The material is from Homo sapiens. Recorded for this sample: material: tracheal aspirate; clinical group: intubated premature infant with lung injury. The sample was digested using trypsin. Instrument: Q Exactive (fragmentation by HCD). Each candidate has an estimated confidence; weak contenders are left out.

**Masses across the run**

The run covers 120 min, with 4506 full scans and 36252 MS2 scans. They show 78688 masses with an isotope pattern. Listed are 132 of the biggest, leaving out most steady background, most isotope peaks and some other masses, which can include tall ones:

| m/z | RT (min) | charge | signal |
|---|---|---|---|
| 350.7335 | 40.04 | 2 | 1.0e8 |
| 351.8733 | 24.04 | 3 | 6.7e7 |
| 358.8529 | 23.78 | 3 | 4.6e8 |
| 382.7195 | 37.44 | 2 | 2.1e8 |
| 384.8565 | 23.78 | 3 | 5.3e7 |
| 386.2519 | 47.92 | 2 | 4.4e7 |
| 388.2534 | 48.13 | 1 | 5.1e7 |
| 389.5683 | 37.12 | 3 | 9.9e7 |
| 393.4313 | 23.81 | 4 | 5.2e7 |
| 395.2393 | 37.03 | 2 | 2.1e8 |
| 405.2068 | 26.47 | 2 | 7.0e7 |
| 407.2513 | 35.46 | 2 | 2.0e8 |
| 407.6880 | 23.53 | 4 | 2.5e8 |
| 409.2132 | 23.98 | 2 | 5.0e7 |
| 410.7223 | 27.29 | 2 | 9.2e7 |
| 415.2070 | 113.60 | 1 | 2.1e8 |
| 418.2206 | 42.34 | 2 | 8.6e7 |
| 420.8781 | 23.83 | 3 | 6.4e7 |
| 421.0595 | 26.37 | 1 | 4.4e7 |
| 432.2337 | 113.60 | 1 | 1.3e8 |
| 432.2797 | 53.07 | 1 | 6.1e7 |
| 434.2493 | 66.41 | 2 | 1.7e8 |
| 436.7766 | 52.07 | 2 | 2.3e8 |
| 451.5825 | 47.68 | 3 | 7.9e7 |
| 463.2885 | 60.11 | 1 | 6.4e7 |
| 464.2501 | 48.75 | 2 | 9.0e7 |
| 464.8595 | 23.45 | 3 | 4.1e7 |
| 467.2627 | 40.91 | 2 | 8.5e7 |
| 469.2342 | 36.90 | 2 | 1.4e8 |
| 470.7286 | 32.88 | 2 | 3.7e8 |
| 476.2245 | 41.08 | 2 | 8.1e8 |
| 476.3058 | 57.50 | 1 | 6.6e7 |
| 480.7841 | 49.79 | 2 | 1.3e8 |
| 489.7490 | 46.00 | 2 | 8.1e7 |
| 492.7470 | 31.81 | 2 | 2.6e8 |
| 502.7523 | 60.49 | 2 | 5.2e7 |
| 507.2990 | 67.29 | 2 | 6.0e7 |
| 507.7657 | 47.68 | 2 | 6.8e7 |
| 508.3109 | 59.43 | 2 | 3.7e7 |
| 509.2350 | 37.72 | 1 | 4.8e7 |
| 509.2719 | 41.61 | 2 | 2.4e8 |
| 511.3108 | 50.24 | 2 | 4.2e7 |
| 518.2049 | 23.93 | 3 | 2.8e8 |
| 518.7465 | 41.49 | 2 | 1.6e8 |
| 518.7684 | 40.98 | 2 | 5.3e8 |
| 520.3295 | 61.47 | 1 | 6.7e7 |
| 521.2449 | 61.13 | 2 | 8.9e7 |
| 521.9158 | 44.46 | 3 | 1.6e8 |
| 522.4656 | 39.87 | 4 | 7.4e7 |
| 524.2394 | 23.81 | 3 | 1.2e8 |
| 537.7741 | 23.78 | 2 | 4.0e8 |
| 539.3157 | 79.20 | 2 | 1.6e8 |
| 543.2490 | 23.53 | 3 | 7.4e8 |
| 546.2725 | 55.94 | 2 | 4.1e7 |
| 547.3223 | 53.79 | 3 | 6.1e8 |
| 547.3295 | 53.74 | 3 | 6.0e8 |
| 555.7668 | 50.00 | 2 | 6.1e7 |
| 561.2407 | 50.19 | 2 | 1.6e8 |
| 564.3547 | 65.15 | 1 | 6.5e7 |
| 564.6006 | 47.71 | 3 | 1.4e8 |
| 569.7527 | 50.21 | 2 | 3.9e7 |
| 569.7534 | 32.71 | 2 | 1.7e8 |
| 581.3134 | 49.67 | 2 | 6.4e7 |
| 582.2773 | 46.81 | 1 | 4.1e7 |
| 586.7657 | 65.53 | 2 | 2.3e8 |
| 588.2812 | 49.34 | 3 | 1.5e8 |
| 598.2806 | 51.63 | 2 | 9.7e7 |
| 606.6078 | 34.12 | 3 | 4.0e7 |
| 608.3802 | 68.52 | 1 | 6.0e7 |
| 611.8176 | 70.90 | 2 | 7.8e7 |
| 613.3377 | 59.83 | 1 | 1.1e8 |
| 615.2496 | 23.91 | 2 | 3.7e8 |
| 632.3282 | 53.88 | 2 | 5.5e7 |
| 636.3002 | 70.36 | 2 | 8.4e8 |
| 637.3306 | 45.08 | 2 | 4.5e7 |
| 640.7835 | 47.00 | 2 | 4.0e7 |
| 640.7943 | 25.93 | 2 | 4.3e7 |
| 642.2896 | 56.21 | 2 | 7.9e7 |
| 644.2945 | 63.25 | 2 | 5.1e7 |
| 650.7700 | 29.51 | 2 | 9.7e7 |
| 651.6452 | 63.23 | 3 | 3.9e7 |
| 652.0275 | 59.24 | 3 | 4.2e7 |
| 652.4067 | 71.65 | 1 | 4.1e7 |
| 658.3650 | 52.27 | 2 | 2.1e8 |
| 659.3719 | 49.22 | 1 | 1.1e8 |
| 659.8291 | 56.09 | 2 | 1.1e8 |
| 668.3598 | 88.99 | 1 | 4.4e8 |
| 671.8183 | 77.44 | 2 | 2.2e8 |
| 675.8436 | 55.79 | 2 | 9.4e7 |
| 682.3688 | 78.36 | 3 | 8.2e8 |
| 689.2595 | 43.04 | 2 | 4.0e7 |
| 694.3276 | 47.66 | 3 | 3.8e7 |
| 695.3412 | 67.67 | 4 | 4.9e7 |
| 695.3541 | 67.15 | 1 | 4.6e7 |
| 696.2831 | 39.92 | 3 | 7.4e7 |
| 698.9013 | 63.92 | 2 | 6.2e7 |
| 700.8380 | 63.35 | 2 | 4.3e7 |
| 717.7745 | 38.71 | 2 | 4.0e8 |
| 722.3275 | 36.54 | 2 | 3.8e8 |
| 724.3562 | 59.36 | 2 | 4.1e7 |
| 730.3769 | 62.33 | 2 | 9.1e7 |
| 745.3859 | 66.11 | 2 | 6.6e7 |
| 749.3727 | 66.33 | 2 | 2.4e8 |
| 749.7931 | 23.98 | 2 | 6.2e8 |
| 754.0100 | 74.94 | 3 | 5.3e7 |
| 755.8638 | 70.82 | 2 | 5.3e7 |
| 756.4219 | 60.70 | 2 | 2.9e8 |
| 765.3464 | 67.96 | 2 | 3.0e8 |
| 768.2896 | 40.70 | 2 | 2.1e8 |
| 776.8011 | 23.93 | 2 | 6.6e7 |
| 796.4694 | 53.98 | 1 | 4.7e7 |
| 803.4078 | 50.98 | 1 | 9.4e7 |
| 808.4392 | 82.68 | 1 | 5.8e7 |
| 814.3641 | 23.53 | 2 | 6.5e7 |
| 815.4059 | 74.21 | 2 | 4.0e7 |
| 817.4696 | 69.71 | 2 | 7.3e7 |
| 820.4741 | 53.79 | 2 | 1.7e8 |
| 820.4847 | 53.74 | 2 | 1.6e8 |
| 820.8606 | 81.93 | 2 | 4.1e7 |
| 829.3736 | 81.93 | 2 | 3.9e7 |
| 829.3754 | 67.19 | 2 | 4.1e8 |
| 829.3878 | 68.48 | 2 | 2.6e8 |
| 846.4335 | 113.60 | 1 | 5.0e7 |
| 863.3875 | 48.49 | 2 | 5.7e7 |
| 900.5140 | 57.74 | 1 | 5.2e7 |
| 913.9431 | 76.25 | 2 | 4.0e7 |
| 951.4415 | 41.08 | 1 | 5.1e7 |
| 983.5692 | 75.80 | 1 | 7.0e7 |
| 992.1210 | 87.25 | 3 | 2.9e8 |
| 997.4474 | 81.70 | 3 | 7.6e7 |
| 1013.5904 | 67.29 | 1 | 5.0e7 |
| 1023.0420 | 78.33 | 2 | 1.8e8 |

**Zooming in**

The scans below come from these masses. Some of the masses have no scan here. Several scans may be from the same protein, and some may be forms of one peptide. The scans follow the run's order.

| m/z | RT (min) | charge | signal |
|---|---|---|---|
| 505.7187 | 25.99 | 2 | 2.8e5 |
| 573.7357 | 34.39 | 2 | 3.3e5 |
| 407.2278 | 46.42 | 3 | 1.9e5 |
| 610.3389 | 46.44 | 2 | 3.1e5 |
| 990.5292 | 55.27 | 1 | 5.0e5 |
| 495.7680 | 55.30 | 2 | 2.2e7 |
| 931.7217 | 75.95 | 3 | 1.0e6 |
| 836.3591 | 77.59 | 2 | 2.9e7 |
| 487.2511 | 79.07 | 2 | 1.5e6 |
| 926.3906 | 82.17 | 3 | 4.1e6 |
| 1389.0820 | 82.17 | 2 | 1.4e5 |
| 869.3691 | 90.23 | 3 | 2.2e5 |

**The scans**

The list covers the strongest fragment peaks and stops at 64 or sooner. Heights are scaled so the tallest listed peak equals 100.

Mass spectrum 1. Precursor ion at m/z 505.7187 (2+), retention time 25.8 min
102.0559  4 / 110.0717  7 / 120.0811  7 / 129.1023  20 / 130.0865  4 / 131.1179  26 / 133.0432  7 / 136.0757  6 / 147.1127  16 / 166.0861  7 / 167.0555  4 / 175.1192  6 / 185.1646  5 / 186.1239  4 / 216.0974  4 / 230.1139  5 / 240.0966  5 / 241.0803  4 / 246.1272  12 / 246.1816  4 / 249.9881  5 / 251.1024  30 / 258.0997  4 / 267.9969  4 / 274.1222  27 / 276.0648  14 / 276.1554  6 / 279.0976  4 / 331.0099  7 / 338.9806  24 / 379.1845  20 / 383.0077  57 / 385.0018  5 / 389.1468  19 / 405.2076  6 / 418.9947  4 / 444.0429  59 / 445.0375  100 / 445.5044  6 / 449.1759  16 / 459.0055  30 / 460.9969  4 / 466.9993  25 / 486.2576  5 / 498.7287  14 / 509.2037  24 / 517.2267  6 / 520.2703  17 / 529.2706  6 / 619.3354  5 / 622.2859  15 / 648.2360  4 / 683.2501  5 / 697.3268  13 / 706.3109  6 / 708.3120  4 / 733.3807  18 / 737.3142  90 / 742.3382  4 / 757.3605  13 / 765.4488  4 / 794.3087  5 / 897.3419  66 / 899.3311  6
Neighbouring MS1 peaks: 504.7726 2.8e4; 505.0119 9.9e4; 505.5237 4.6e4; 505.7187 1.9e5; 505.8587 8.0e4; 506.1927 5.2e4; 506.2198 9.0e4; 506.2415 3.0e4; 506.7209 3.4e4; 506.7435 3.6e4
Best match: IC(cam)DISC(cam)DK
Match probability: 0.99
Other contenders: none found
Protein: Alpha-lactalbumin (LALBA, P00709)
Explained peaks: 147.1127 -> y1, 509.2037 -> y4, 622.2859 -> y5, 737.3142 -> y6, 897.3419 -> y7, 449.1759 -> y7^2, 274.1222 -> b2, 389.1468 -> b3, 129.1023 -> y1-18, 130.0865 -> y1-17, 246.1272 -> a2, 133.0432 -> Imm-C(cam)

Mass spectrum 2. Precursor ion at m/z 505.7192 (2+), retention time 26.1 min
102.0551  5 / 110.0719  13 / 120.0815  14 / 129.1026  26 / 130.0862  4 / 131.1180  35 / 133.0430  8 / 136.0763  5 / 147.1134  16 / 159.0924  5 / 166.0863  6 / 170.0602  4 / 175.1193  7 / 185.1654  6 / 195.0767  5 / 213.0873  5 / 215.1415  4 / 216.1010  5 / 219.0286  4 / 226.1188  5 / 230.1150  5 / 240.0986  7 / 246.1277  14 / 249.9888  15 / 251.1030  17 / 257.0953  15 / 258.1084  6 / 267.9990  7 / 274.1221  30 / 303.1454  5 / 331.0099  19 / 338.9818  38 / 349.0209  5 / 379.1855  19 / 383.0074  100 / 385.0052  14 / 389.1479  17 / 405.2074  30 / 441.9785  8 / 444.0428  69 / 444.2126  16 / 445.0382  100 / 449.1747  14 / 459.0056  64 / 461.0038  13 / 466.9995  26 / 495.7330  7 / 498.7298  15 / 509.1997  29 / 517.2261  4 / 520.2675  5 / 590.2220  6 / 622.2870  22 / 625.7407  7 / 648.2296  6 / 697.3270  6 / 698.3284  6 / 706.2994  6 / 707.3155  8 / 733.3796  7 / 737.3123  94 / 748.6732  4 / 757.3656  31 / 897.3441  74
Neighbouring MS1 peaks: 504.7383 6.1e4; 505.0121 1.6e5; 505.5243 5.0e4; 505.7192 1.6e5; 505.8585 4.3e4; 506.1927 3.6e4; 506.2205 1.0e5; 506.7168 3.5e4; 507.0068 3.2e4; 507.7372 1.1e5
Same precursor as scan 1 and at about the same time. The peaks in common include that scan's b2, b3, y1, y4, y5, y6, y7 and y7^2.
Best match: IC(cam)DISC(cam)DK
Match probability: 0.99
Other contenders: none found
Protein: Alpha-lactalbumin (LALBA, P00709)
Explained peaks: 147.1134 -> y1, 509.1997 -> y4, 622.2870 -> y5, 737.3123 -> y6, 897.3441 -> y7, 449.1747 -> y7^2, 274.1221 -> b2, 389.1479 -> b3, 129.1026 -> y1-18, 130.0862 -> y1-17, 246.1277 -> a2, 133.0430 -> Imm-C(cam)

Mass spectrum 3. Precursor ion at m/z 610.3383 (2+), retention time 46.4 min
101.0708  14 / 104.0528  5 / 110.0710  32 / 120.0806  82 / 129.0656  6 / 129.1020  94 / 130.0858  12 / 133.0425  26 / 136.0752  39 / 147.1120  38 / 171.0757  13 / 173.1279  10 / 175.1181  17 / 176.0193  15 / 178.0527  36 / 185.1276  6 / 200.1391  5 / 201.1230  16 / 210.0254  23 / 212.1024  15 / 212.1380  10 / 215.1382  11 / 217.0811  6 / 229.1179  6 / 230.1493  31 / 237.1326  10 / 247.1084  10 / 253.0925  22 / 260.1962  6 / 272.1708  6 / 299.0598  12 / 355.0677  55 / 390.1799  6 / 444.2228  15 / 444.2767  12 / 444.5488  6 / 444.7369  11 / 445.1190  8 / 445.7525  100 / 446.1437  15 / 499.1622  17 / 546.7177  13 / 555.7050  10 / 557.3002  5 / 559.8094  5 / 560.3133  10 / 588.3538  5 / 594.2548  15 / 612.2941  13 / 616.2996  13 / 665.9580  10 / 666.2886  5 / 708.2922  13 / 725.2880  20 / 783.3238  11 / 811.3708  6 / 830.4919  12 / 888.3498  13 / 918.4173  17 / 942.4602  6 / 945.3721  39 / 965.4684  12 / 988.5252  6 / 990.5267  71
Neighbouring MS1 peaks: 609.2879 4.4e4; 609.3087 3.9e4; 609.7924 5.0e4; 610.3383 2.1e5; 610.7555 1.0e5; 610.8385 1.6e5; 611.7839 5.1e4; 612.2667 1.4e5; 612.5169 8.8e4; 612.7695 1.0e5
Best match: TKC(cam)ELSQLLK
Match probability: 0.99
Other contenders: none found
Protein: Alpha-lactalbumin (LALBA, P00709)
Explained peaks: 147.1120 -> y1, 260.1962 -> y2, 830.4919 -> y7, 990.5267 -> y8, 559.8094 -> y9^2, 230.1493 -> b2, 390.1799 -> b3, 129.1020 -> y1-18, 130.0858 -> y1-17, 212.1380 -> b2-18, 942.4602 -> b8-18, 101.0708 -> Imm-Q, 133.0425 -> Imm-C(cam)

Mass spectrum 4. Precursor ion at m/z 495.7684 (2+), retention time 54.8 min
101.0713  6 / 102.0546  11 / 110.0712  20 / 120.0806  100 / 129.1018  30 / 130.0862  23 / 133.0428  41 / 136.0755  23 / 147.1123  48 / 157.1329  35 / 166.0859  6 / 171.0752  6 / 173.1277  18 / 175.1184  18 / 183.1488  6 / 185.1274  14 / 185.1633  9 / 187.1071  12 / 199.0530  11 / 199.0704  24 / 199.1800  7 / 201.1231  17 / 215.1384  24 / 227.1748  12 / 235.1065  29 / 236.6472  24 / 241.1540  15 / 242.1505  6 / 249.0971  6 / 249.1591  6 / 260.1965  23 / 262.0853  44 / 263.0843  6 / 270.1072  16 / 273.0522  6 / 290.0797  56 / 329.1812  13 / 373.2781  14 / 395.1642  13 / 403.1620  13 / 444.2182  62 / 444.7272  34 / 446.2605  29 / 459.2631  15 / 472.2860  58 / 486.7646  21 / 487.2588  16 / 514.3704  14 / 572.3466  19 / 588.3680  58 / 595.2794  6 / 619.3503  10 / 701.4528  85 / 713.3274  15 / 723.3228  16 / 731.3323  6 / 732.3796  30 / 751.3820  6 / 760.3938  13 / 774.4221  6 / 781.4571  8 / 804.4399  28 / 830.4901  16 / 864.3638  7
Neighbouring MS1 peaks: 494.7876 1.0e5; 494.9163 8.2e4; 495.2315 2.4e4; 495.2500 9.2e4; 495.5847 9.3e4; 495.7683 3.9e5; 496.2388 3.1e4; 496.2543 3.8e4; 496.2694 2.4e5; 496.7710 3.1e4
Compared with scan 3, the neutral mass is about 229.14 Da lighter. The peaks in common include scan 3's y1, y2 and y7.
Best match: C(cam)ELSQLLK
Match probability: 0.99
Other contenders: none found
Protein: Alpha-lactalbumin (LALBA, P00709)
Explained peaks: 147.1123 -> y1, 260.1965 -> y2, 373.2781 -> y3, 588.3680 -> y5, 701.4528 -> y6, 830.4901 -> y7, 290.0797 -> b2, 403.1620 -> b3, 731.3323 -> b6, 129.1018 -> y1-18, 130.0862 -> y1-17, 713.3274 -> b6-18, 133.0428 -> a1, 262.0853 -> a2, 486.7646 -> precursor-18^2, 487.2588 -> precursor-17^2, 329.1812 -> int LSQ, 101.0713 -> Imm-Q, 102.0546 -> Imm-E

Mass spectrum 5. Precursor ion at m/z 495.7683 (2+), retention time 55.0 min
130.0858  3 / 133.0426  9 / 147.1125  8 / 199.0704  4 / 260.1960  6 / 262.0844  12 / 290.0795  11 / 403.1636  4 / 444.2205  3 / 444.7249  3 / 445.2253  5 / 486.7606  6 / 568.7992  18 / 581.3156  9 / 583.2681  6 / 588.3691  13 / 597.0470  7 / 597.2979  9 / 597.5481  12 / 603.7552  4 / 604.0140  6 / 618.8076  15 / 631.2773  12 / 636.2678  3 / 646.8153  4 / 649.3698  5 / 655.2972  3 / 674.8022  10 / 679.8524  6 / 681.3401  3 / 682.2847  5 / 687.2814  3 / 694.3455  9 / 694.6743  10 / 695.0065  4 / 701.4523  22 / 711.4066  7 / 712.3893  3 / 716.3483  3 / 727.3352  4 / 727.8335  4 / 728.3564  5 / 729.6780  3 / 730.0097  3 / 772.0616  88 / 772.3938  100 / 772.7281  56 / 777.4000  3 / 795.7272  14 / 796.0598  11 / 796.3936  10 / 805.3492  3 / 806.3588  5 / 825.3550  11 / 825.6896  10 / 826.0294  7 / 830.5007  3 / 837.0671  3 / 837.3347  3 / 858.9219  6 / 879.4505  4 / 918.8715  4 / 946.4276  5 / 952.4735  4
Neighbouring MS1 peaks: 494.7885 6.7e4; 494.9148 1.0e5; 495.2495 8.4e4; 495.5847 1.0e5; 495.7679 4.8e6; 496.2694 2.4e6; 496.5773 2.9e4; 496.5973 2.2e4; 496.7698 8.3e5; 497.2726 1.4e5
Same precursor as scan 4 and at about the same time. Shared peaks include scan 4's b2, b3, y1, y2, y5, y6 and y7.
Best match: C(cam)ELSQLLK
Match probability: 0.90
Other contenders: none found
Protein: Alpha-lactalbumin (LALBA, P00709)
Explained peaks: 147.1125 -> y1, 260.1960 -> y2, 588.3691 -> y5, 701.4523 -> y6, 830.5007 -> y7, 290.0795 -> b2, 403.1636 -> b3, 130.0858 -> y1-17, 133.0426 -> a1, 262.0844 -> a2, 486.7606 -> precursor-18^2

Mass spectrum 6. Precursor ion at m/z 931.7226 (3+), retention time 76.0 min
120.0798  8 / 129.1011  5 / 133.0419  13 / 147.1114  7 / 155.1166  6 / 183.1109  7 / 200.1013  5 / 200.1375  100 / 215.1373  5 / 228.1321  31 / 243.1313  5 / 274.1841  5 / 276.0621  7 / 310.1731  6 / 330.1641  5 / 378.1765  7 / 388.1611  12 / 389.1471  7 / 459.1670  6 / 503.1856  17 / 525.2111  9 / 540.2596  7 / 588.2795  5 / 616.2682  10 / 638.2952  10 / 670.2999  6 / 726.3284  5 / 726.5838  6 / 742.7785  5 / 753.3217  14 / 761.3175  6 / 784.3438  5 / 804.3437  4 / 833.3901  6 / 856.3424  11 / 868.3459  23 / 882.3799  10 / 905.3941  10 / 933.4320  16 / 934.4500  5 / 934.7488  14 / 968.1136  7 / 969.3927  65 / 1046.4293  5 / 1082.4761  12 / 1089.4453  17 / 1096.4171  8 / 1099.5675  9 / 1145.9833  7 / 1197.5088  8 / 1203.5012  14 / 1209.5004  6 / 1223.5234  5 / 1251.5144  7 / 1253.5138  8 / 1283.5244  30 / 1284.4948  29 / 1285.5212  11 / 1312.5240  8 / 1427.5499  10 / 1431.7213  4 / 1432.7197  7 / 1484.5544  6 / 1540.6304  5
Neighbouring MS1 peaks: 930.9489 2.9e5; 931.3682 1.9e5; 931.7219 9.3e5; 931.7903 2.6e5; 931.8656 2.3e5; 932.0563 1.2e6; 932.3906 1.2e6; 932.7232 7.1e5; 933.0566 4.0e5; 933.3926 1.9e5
Best match: NIC(cam)DISC(cam)DKFLDDDITDDIM(ox)C(cam)AK
Match probability: 0.99
Other contenders: none found
Protein: Alpha-lactalbumin (LALBA, P00709)
Explained peaks: 147.1114 -> y1, 378.1765 -> y3, 525.2111 -> y4, 638.2952 -> y5, 753.3217 -> y6, 868.3459 -> y7, 969.3927 -> y8, 1082.4761 -> y9, 1197.5088 -> y10, 1312.5240 -> y11, 1427.5499 -> y12, 1540.6304 -> y13, 1089.4453 -> y18^2, 1145.9833 -> y19^2, 1203.5012 -> y20^2, 1283.5244 -> y21^2, 228.1321 -> b2, 388.1611 -> b3, 503.1856 -> b4, 616.2682 -> b5, 1253.5138 -> b10, 856.3424 -> b14^2, 129.1011 -> y1-18, 804.3437 -> y7-64, 905.3941 -> y8-64, 1251.5144 -> y21-64^2, 200.1375 -> a2, 588.2795 -> a5, 215.1373 -> int IT, 276.0621 -> int C(cam)D, 330.1641 -> int DIT, 389.1471 -> int IC(cam)D, 459.1670 -> int LDDD, 120.0798 -> Imm-F, 133.0419 -> Imm-C(cam)

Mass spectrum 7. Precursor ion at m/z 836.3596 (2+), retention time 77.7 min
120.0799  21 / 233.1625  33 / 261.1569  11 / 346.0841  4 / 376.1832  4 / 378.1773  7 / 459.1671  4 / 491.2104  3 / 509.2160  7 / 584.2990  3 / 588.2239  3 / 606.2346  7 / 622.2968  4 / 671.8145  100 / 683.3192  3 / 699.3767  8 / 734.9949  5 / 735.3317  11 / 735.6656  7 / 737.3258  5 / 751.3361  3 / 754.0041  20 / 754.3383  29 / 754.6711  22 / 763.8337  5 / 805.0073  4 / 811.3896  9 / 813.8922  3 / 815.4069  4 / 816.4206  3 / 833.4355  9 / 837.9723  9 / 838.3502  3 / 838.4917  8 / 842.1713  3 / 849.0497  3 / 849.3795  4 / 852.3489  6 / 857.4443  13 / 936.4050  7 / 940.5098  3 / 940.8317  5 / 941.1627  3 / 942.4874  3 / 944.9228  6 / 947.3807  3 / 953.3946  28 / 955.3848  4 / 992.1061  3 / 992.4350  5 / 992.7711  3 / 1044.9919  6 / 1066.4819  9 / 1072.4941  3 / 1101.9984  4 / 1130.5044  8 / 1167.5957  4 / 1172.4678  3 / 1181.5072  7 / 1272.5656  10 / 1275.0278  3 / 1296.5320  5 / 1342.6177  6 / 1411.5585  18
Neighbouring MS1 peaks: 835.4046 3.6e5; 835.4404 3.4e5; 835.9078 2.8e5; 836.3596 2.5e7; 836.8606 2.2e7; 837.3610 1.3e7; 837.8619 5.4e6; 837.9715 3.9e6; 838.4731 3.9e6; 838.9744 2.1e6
Best match: FLDDDITDDIMC(cam)AK
Match probability: 0.99
Other contenders: none found
Protein: Alpha-lactalbumin (LALBA, P00709)
Explained peaks: 378.1773 -> y3, 509.2160 -> y4, 622.2968 -> y5, 737.3258 -> y6, 852.3489 -> y7, 953.3946 -> y8, 1066.4819 -> y9, 1181.5072 -> y10, 1296.5320 -> y11, 1411.5585 -> y12, 261.1569 -> b2, 376.1832 -> b3, 491.2104 -> b4, 606.2346 -> b5, 588.2239 -> b5-18, 233.1625 -> a2, 346.0841 -> int DDD, 459.1671 -> int LDDD, 120.0799 -> Imm-F

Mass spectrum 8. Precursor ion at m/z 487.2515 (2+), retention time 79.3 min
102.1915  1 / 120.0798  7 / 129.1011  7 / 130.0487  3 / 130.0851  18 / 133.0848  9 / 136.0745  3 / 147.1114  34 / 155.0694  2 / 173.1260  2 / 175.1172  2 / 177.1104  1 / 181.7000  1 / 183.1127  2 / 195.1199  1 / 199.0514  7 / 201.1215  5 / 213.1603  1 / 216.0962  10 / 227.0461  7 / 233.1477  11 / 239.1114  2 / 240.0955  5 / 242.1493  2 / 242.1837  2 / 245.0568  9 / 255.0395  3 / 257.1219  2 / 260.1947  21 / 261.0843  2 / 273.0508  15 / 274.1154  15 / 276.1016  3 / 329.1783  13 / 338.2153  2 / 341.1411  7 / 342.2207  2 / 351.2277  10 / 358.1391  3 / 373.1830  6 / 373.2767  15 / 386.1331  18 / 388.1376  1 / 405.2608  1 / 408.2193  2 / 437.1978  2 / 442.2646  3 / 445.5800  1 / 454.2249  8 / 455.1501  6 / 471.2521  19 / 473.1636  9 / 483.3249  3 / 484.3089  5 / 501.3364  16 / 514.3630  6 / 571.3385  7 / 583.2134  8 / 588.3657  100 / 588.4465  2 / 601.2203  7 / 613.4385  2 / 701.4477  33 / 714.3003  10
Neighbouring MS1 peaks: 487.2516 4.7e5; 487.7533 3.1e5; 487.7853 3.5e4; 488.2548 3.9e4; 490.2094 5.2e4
Relative to scan 5, the neutral mass is about 17.03 Da lighter. Recurring here: that scan's y1, y2, y5 and y6. Shifted by that mass: that scan's b2 to 273.0508, b3 to 386.1331.
Best match: C(pyrocam)ELSQLLK
Match probability: 0.75
Other contenders: none found
Protein: Alpha-lactalbumin (LALBA, P00709), if the peptide is right
Explained peaks: 147.1114 -> y1, 260.1947 -> y2, 373.2767 -> y3, 501.3364 -> y4, 588.3657 -> y5, 701.4477 -> y6, 351.2277 -> y6^2, 273.0508 -> b2, 386.1331 -> b3, 473.1636 -> b4, 601.2203 -> b5, 714.3003 -> b6, 129.1011 -> y1-18, 130.0851 -> y1-17, 242.1837 -> y2-18, 483.3249 -> y4-18, 484.3089 -> y4-17, 571.3385 -> y5-17, 342.2207 -> y6-18^2, 255.0395 -> b2-18, 455.1501 -> b4-18, 583.2134 -> b5-18, 245.0568 -> a2, 358.1391 -> a3, 173.1260 -> int LS-28, 183.1127 -> int LS-18, 201.1215 -> int LS, 216.0962 -> int SQ, 242.1493 -> int QL, 329.1783 -> int LSQ, 442.2646 -> int LSQL

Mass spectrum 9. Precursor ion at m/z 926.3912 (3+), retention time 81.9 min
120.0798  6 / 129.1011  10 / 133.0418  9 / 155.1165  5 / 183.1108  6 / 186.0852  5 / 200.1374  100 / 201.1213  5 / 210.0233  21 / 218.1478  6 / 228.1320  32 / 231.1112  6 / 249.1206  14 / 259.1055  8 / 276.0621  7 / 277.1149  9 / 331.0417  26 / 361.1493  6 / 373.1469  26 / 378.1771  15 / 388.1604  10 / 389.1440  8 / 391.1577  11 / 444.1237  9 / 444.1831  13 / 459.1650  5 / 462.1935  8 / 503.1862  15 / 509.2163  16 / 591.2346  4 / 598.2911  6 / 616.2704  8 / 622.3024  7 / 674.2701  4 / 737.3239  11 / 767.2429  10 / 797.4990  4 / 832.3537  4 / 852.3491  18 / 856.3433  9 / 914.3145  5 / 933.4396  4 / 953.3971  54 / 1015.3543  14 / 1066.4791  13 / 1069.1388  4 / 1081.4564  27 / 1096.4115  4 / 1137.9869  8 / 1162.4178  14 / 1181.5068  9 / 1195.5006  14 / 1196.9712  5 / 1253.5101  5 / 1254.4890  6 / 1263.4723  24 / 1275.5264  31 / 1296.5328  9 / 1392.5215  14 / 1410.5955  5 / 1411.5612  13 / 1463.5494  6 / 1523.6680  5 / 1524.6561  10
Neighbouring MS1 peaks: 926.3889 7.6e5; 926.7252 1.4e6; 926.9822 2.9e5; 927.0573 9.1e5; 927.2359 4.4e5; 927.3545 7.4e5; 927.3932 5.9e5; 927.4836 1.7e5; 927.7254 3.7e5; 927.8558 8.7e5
Compared with scan 6, this peptide measures about 15.99 Da lighter. Shared peaks include that scan's b2, b3, b4, b5, b10, b14^2 and y3. Moved by the same mass: scan 6's y4 to 509.2163, y5 to 622.3024, y6 to 737.3239, y7 to 852.3491, y8 to 953.3971.
Best match: NIC(cam)DISC(cam)DKFLDDDITDDIMC(cam)AK
Match probability: 0.99
Other contenders: none found
Protein: Alpha-lactalbumin (LALBA, P00709)
Explained peaks: 218.1478 -> y2, 378.1771 -> y3, 509.2163 -> y4, 622.3024 -> y5, 737.3239 -> y6, 852.3491 -> y7, 953.3971 -> y8, 1066.4791 -> y9, 1181.5068 -> y10, 1296.5328 -> y11, 1411.5612 -> y12, 1081.4564 -> y18^2, 1137.9869 -> y19^2, 1195.5006 -> y20^2, 1275.5264 -> y21^2, 228.1320 -> b2, 388.1604 -> b3, 503.1862 -> b4, 616.2704 -> b5, 1253.5101 -> b10, 856.3433 -> b14^2, 129.1011 -> y1-18, 201.1213 -> y2-17, 361.1493 -> y3-17, 200.1374 -> a2, 276.0621 -> int C(cam)D, 389.1440 -> int IC(cam)D, 459.1650 -> int LDDD, 120.0798 -> Imm-F, 133.0418 -> Imm-C(cam)

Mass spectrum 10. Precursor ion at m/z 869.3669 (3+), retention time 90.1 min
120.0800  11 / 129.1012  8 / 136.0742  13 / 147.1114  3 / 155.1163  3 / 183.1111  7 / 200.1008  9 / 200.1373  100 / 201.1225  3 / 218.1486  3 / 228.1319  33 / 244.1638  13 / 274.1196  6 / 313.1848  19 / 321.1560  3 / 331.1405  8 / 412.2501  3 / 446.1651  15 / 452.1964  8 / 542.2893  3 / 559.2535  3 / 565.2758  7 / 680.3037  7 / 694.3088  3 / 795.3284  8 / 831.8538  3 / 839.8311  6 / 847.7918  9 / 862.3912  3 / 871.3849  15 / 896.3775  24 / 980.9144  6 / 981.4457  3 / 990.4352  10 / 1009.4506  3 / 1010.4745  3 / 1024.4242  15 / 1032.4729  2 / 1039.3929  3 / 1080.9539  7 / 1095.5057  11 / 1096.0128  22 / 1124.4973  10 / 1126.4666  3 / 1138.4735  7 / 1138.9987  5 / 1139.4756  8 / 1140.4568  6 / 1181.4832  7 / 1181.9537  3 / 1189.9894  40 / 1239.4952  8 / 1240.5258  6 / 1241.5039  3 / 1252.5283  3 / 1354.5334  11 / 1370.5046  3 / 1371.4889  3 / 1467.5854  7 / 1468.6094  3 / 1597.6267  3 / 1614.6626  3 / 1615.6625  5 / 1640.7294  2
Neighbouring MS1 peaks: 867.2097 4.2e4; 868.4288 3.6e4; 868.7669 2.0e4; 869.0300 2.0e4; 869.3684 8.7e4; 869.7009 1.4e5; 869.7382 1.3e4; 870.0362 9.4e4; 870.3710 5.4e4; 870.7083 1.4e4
Relative to scan 9, the neutral mass is about 171.07 Da lighter. The peaks in common include scan 9's b2 and y2. Moved by the same mass, divided by the ion's charge: that scan's y21^2 to 1189.9894.
Best match: NICDISCDKFLDDDITDDIMCAK
Match probability: 0.99
Other contenders: none found
Protein: Alpha-lactalbumin (LALBA, P00709)
Explained peaks: 147.1114 -> y1, 218.1486 -> y2, 321.1560 -> y3, 452.1964 -> y4, 565.2758 -> y5, 680.3037 -> y6, 795.3284 -> y7, 896.3775 -> y8, 1009.4506 -> y9, 1124.4973 -> y10, 1239.4952 -> y11, 1354.5334 -> y12, 1614.6626 -> y14, 980.9144 -> y17^2, 1024.4242 -> y18^2, 1080.9539 -> y19^2, 1138.4735 -> y20^2, 1189.9894 -> y21^2, 228.1319 -> b2, 331.1405 -> b3, 446.1651 -> b4, 559.2535 -> b5, 1139.4756 -> b10, 1597.6267 -> b14, 129.1012 -> y1-18, 201.1225 -> y2-17, 1181.4832 -> y21-17^2, 200.1373 -> a2, 120.0800 -> Imm-F, 1615.6625 -> y14 isotope

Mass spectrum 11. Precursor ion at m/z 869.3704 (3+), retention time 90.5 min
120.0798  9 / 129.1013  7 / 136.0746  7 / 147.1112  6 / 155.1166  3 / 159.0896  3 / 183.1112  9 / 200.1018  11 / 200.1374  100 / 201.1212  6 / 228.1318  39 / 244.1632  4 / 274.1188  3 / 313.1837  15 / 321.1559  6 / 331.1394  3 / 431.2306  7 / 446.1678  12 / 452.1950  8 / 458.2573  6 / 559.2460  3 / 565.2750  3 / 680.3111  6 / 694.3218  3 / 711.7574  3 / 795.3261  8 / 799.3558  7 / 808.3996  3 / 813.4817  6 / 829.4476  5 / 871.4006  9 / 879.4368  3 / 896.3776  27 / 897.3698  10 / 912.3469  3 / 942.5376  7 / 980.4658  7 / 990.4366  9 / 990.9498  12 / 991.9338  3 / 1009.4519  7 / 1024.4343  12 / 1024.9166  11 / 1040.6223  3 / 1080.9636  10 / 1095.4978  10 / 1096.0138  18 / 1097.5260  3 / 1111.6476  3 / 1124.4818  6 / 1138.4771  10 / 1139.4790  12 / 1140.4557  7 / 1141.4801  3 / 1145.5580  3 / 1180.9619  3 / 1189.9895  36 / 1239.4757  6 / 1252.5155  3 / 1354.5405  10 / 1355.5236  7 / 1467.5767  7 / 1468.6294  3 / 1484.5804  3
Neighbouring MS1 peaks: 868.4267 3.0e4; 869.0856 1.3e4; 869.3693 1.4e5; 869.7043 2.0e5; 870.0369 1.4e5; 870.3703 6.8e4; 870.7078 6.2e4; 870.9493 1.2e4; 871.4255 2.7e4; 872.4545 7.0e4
Same precursor as scan 10 and at about the same time. The peaks in common include that scan's y8, y9, y10, y12, y18^2, y19^2, y20^2 and y21^2.
Best match: NICDISCDKFLDDDITDDIMCAK
Match probability: 0.99
Other contenders: none found
Protein: Alpha-lactalbumin (LALBA, P00709)
Explained peaks: 147.1112 -> y1, 321.1559 -> y3, 452.1950 -> y4, 565.2750 -> y5, 680.3111 -> y6, 795.3261 -> y7, 896.3776 -> y8, 1009.4519 -> y9, 1124.4818 -> y10, 1354.5405 -> y12, 1024.4343 -> y18^2, 1080.9636 -> y19^2, 1138.4771 -> y20^2, 1189.9895 -> y21^2, 228.1318 -> b2, 331.1394 -> b3, 446.1678 -> b4, 559.2460 -> b5, 1139.4790 -> b10, 129.1013 -> y1-18, 201.1212 -> y2-17, 1180.9619 -> y21-18^2, 897.3698 -> b16-18^2, 200.1374 -> a2, 120.0798 -> Imm-F

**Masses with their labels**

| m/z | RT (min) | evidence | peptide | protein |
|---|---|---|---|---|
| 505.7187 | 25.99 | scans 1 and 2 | IC(cam)DISC(cam)DK | LALBA |
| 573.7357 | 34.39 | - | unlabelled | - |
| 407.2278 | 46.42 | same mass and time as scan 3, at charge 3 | TKC(cam)ELSQLLK | LALBA |
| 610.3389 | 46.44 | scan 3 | TKC(cam)ELSQLLK | LALBA |
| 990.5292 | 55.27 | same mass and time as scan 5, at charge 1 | C(cam)ELSQLLK | LALBA |
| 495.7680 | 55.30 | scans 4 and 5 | C(cam)ELSQLLK | LALBA |
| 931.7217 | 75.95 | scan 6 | NIC(cam)DISC(cam)DKFLDDDITDDIM(ox)C(cam)AK | LALBA |
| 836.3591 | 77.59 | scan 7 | FLDDDITDDIMC(cam)AK | LALBA |
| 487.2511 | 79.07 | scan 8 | C(pyrocam)ELSQLLK (uncertain) | LALBA, if the peptide is right |
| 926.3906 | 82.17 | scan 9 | NIC(cam)DISC(cam)DKFLDDDITDDIMC(cam)AK | LALBA |
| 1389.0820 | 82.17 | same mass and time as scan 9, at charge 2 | NIC(cam)DISC(cam)DKFLDDDITDDIMC(cam)AK | LALBA |
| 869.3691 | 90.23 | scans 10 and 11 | NICDISCDKFLDDDITDDIMCAK | LALBA |

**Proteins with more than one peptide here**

- Scans 1, 2, 3, 4, 5, 6, 7, 9, 10 and 11: 5 peptides of Alpha-lactalbumin (LALBA, P00709). These scans cover residues 23-32 and 90-112 of its 142 residues. Scan 8 may belong here too.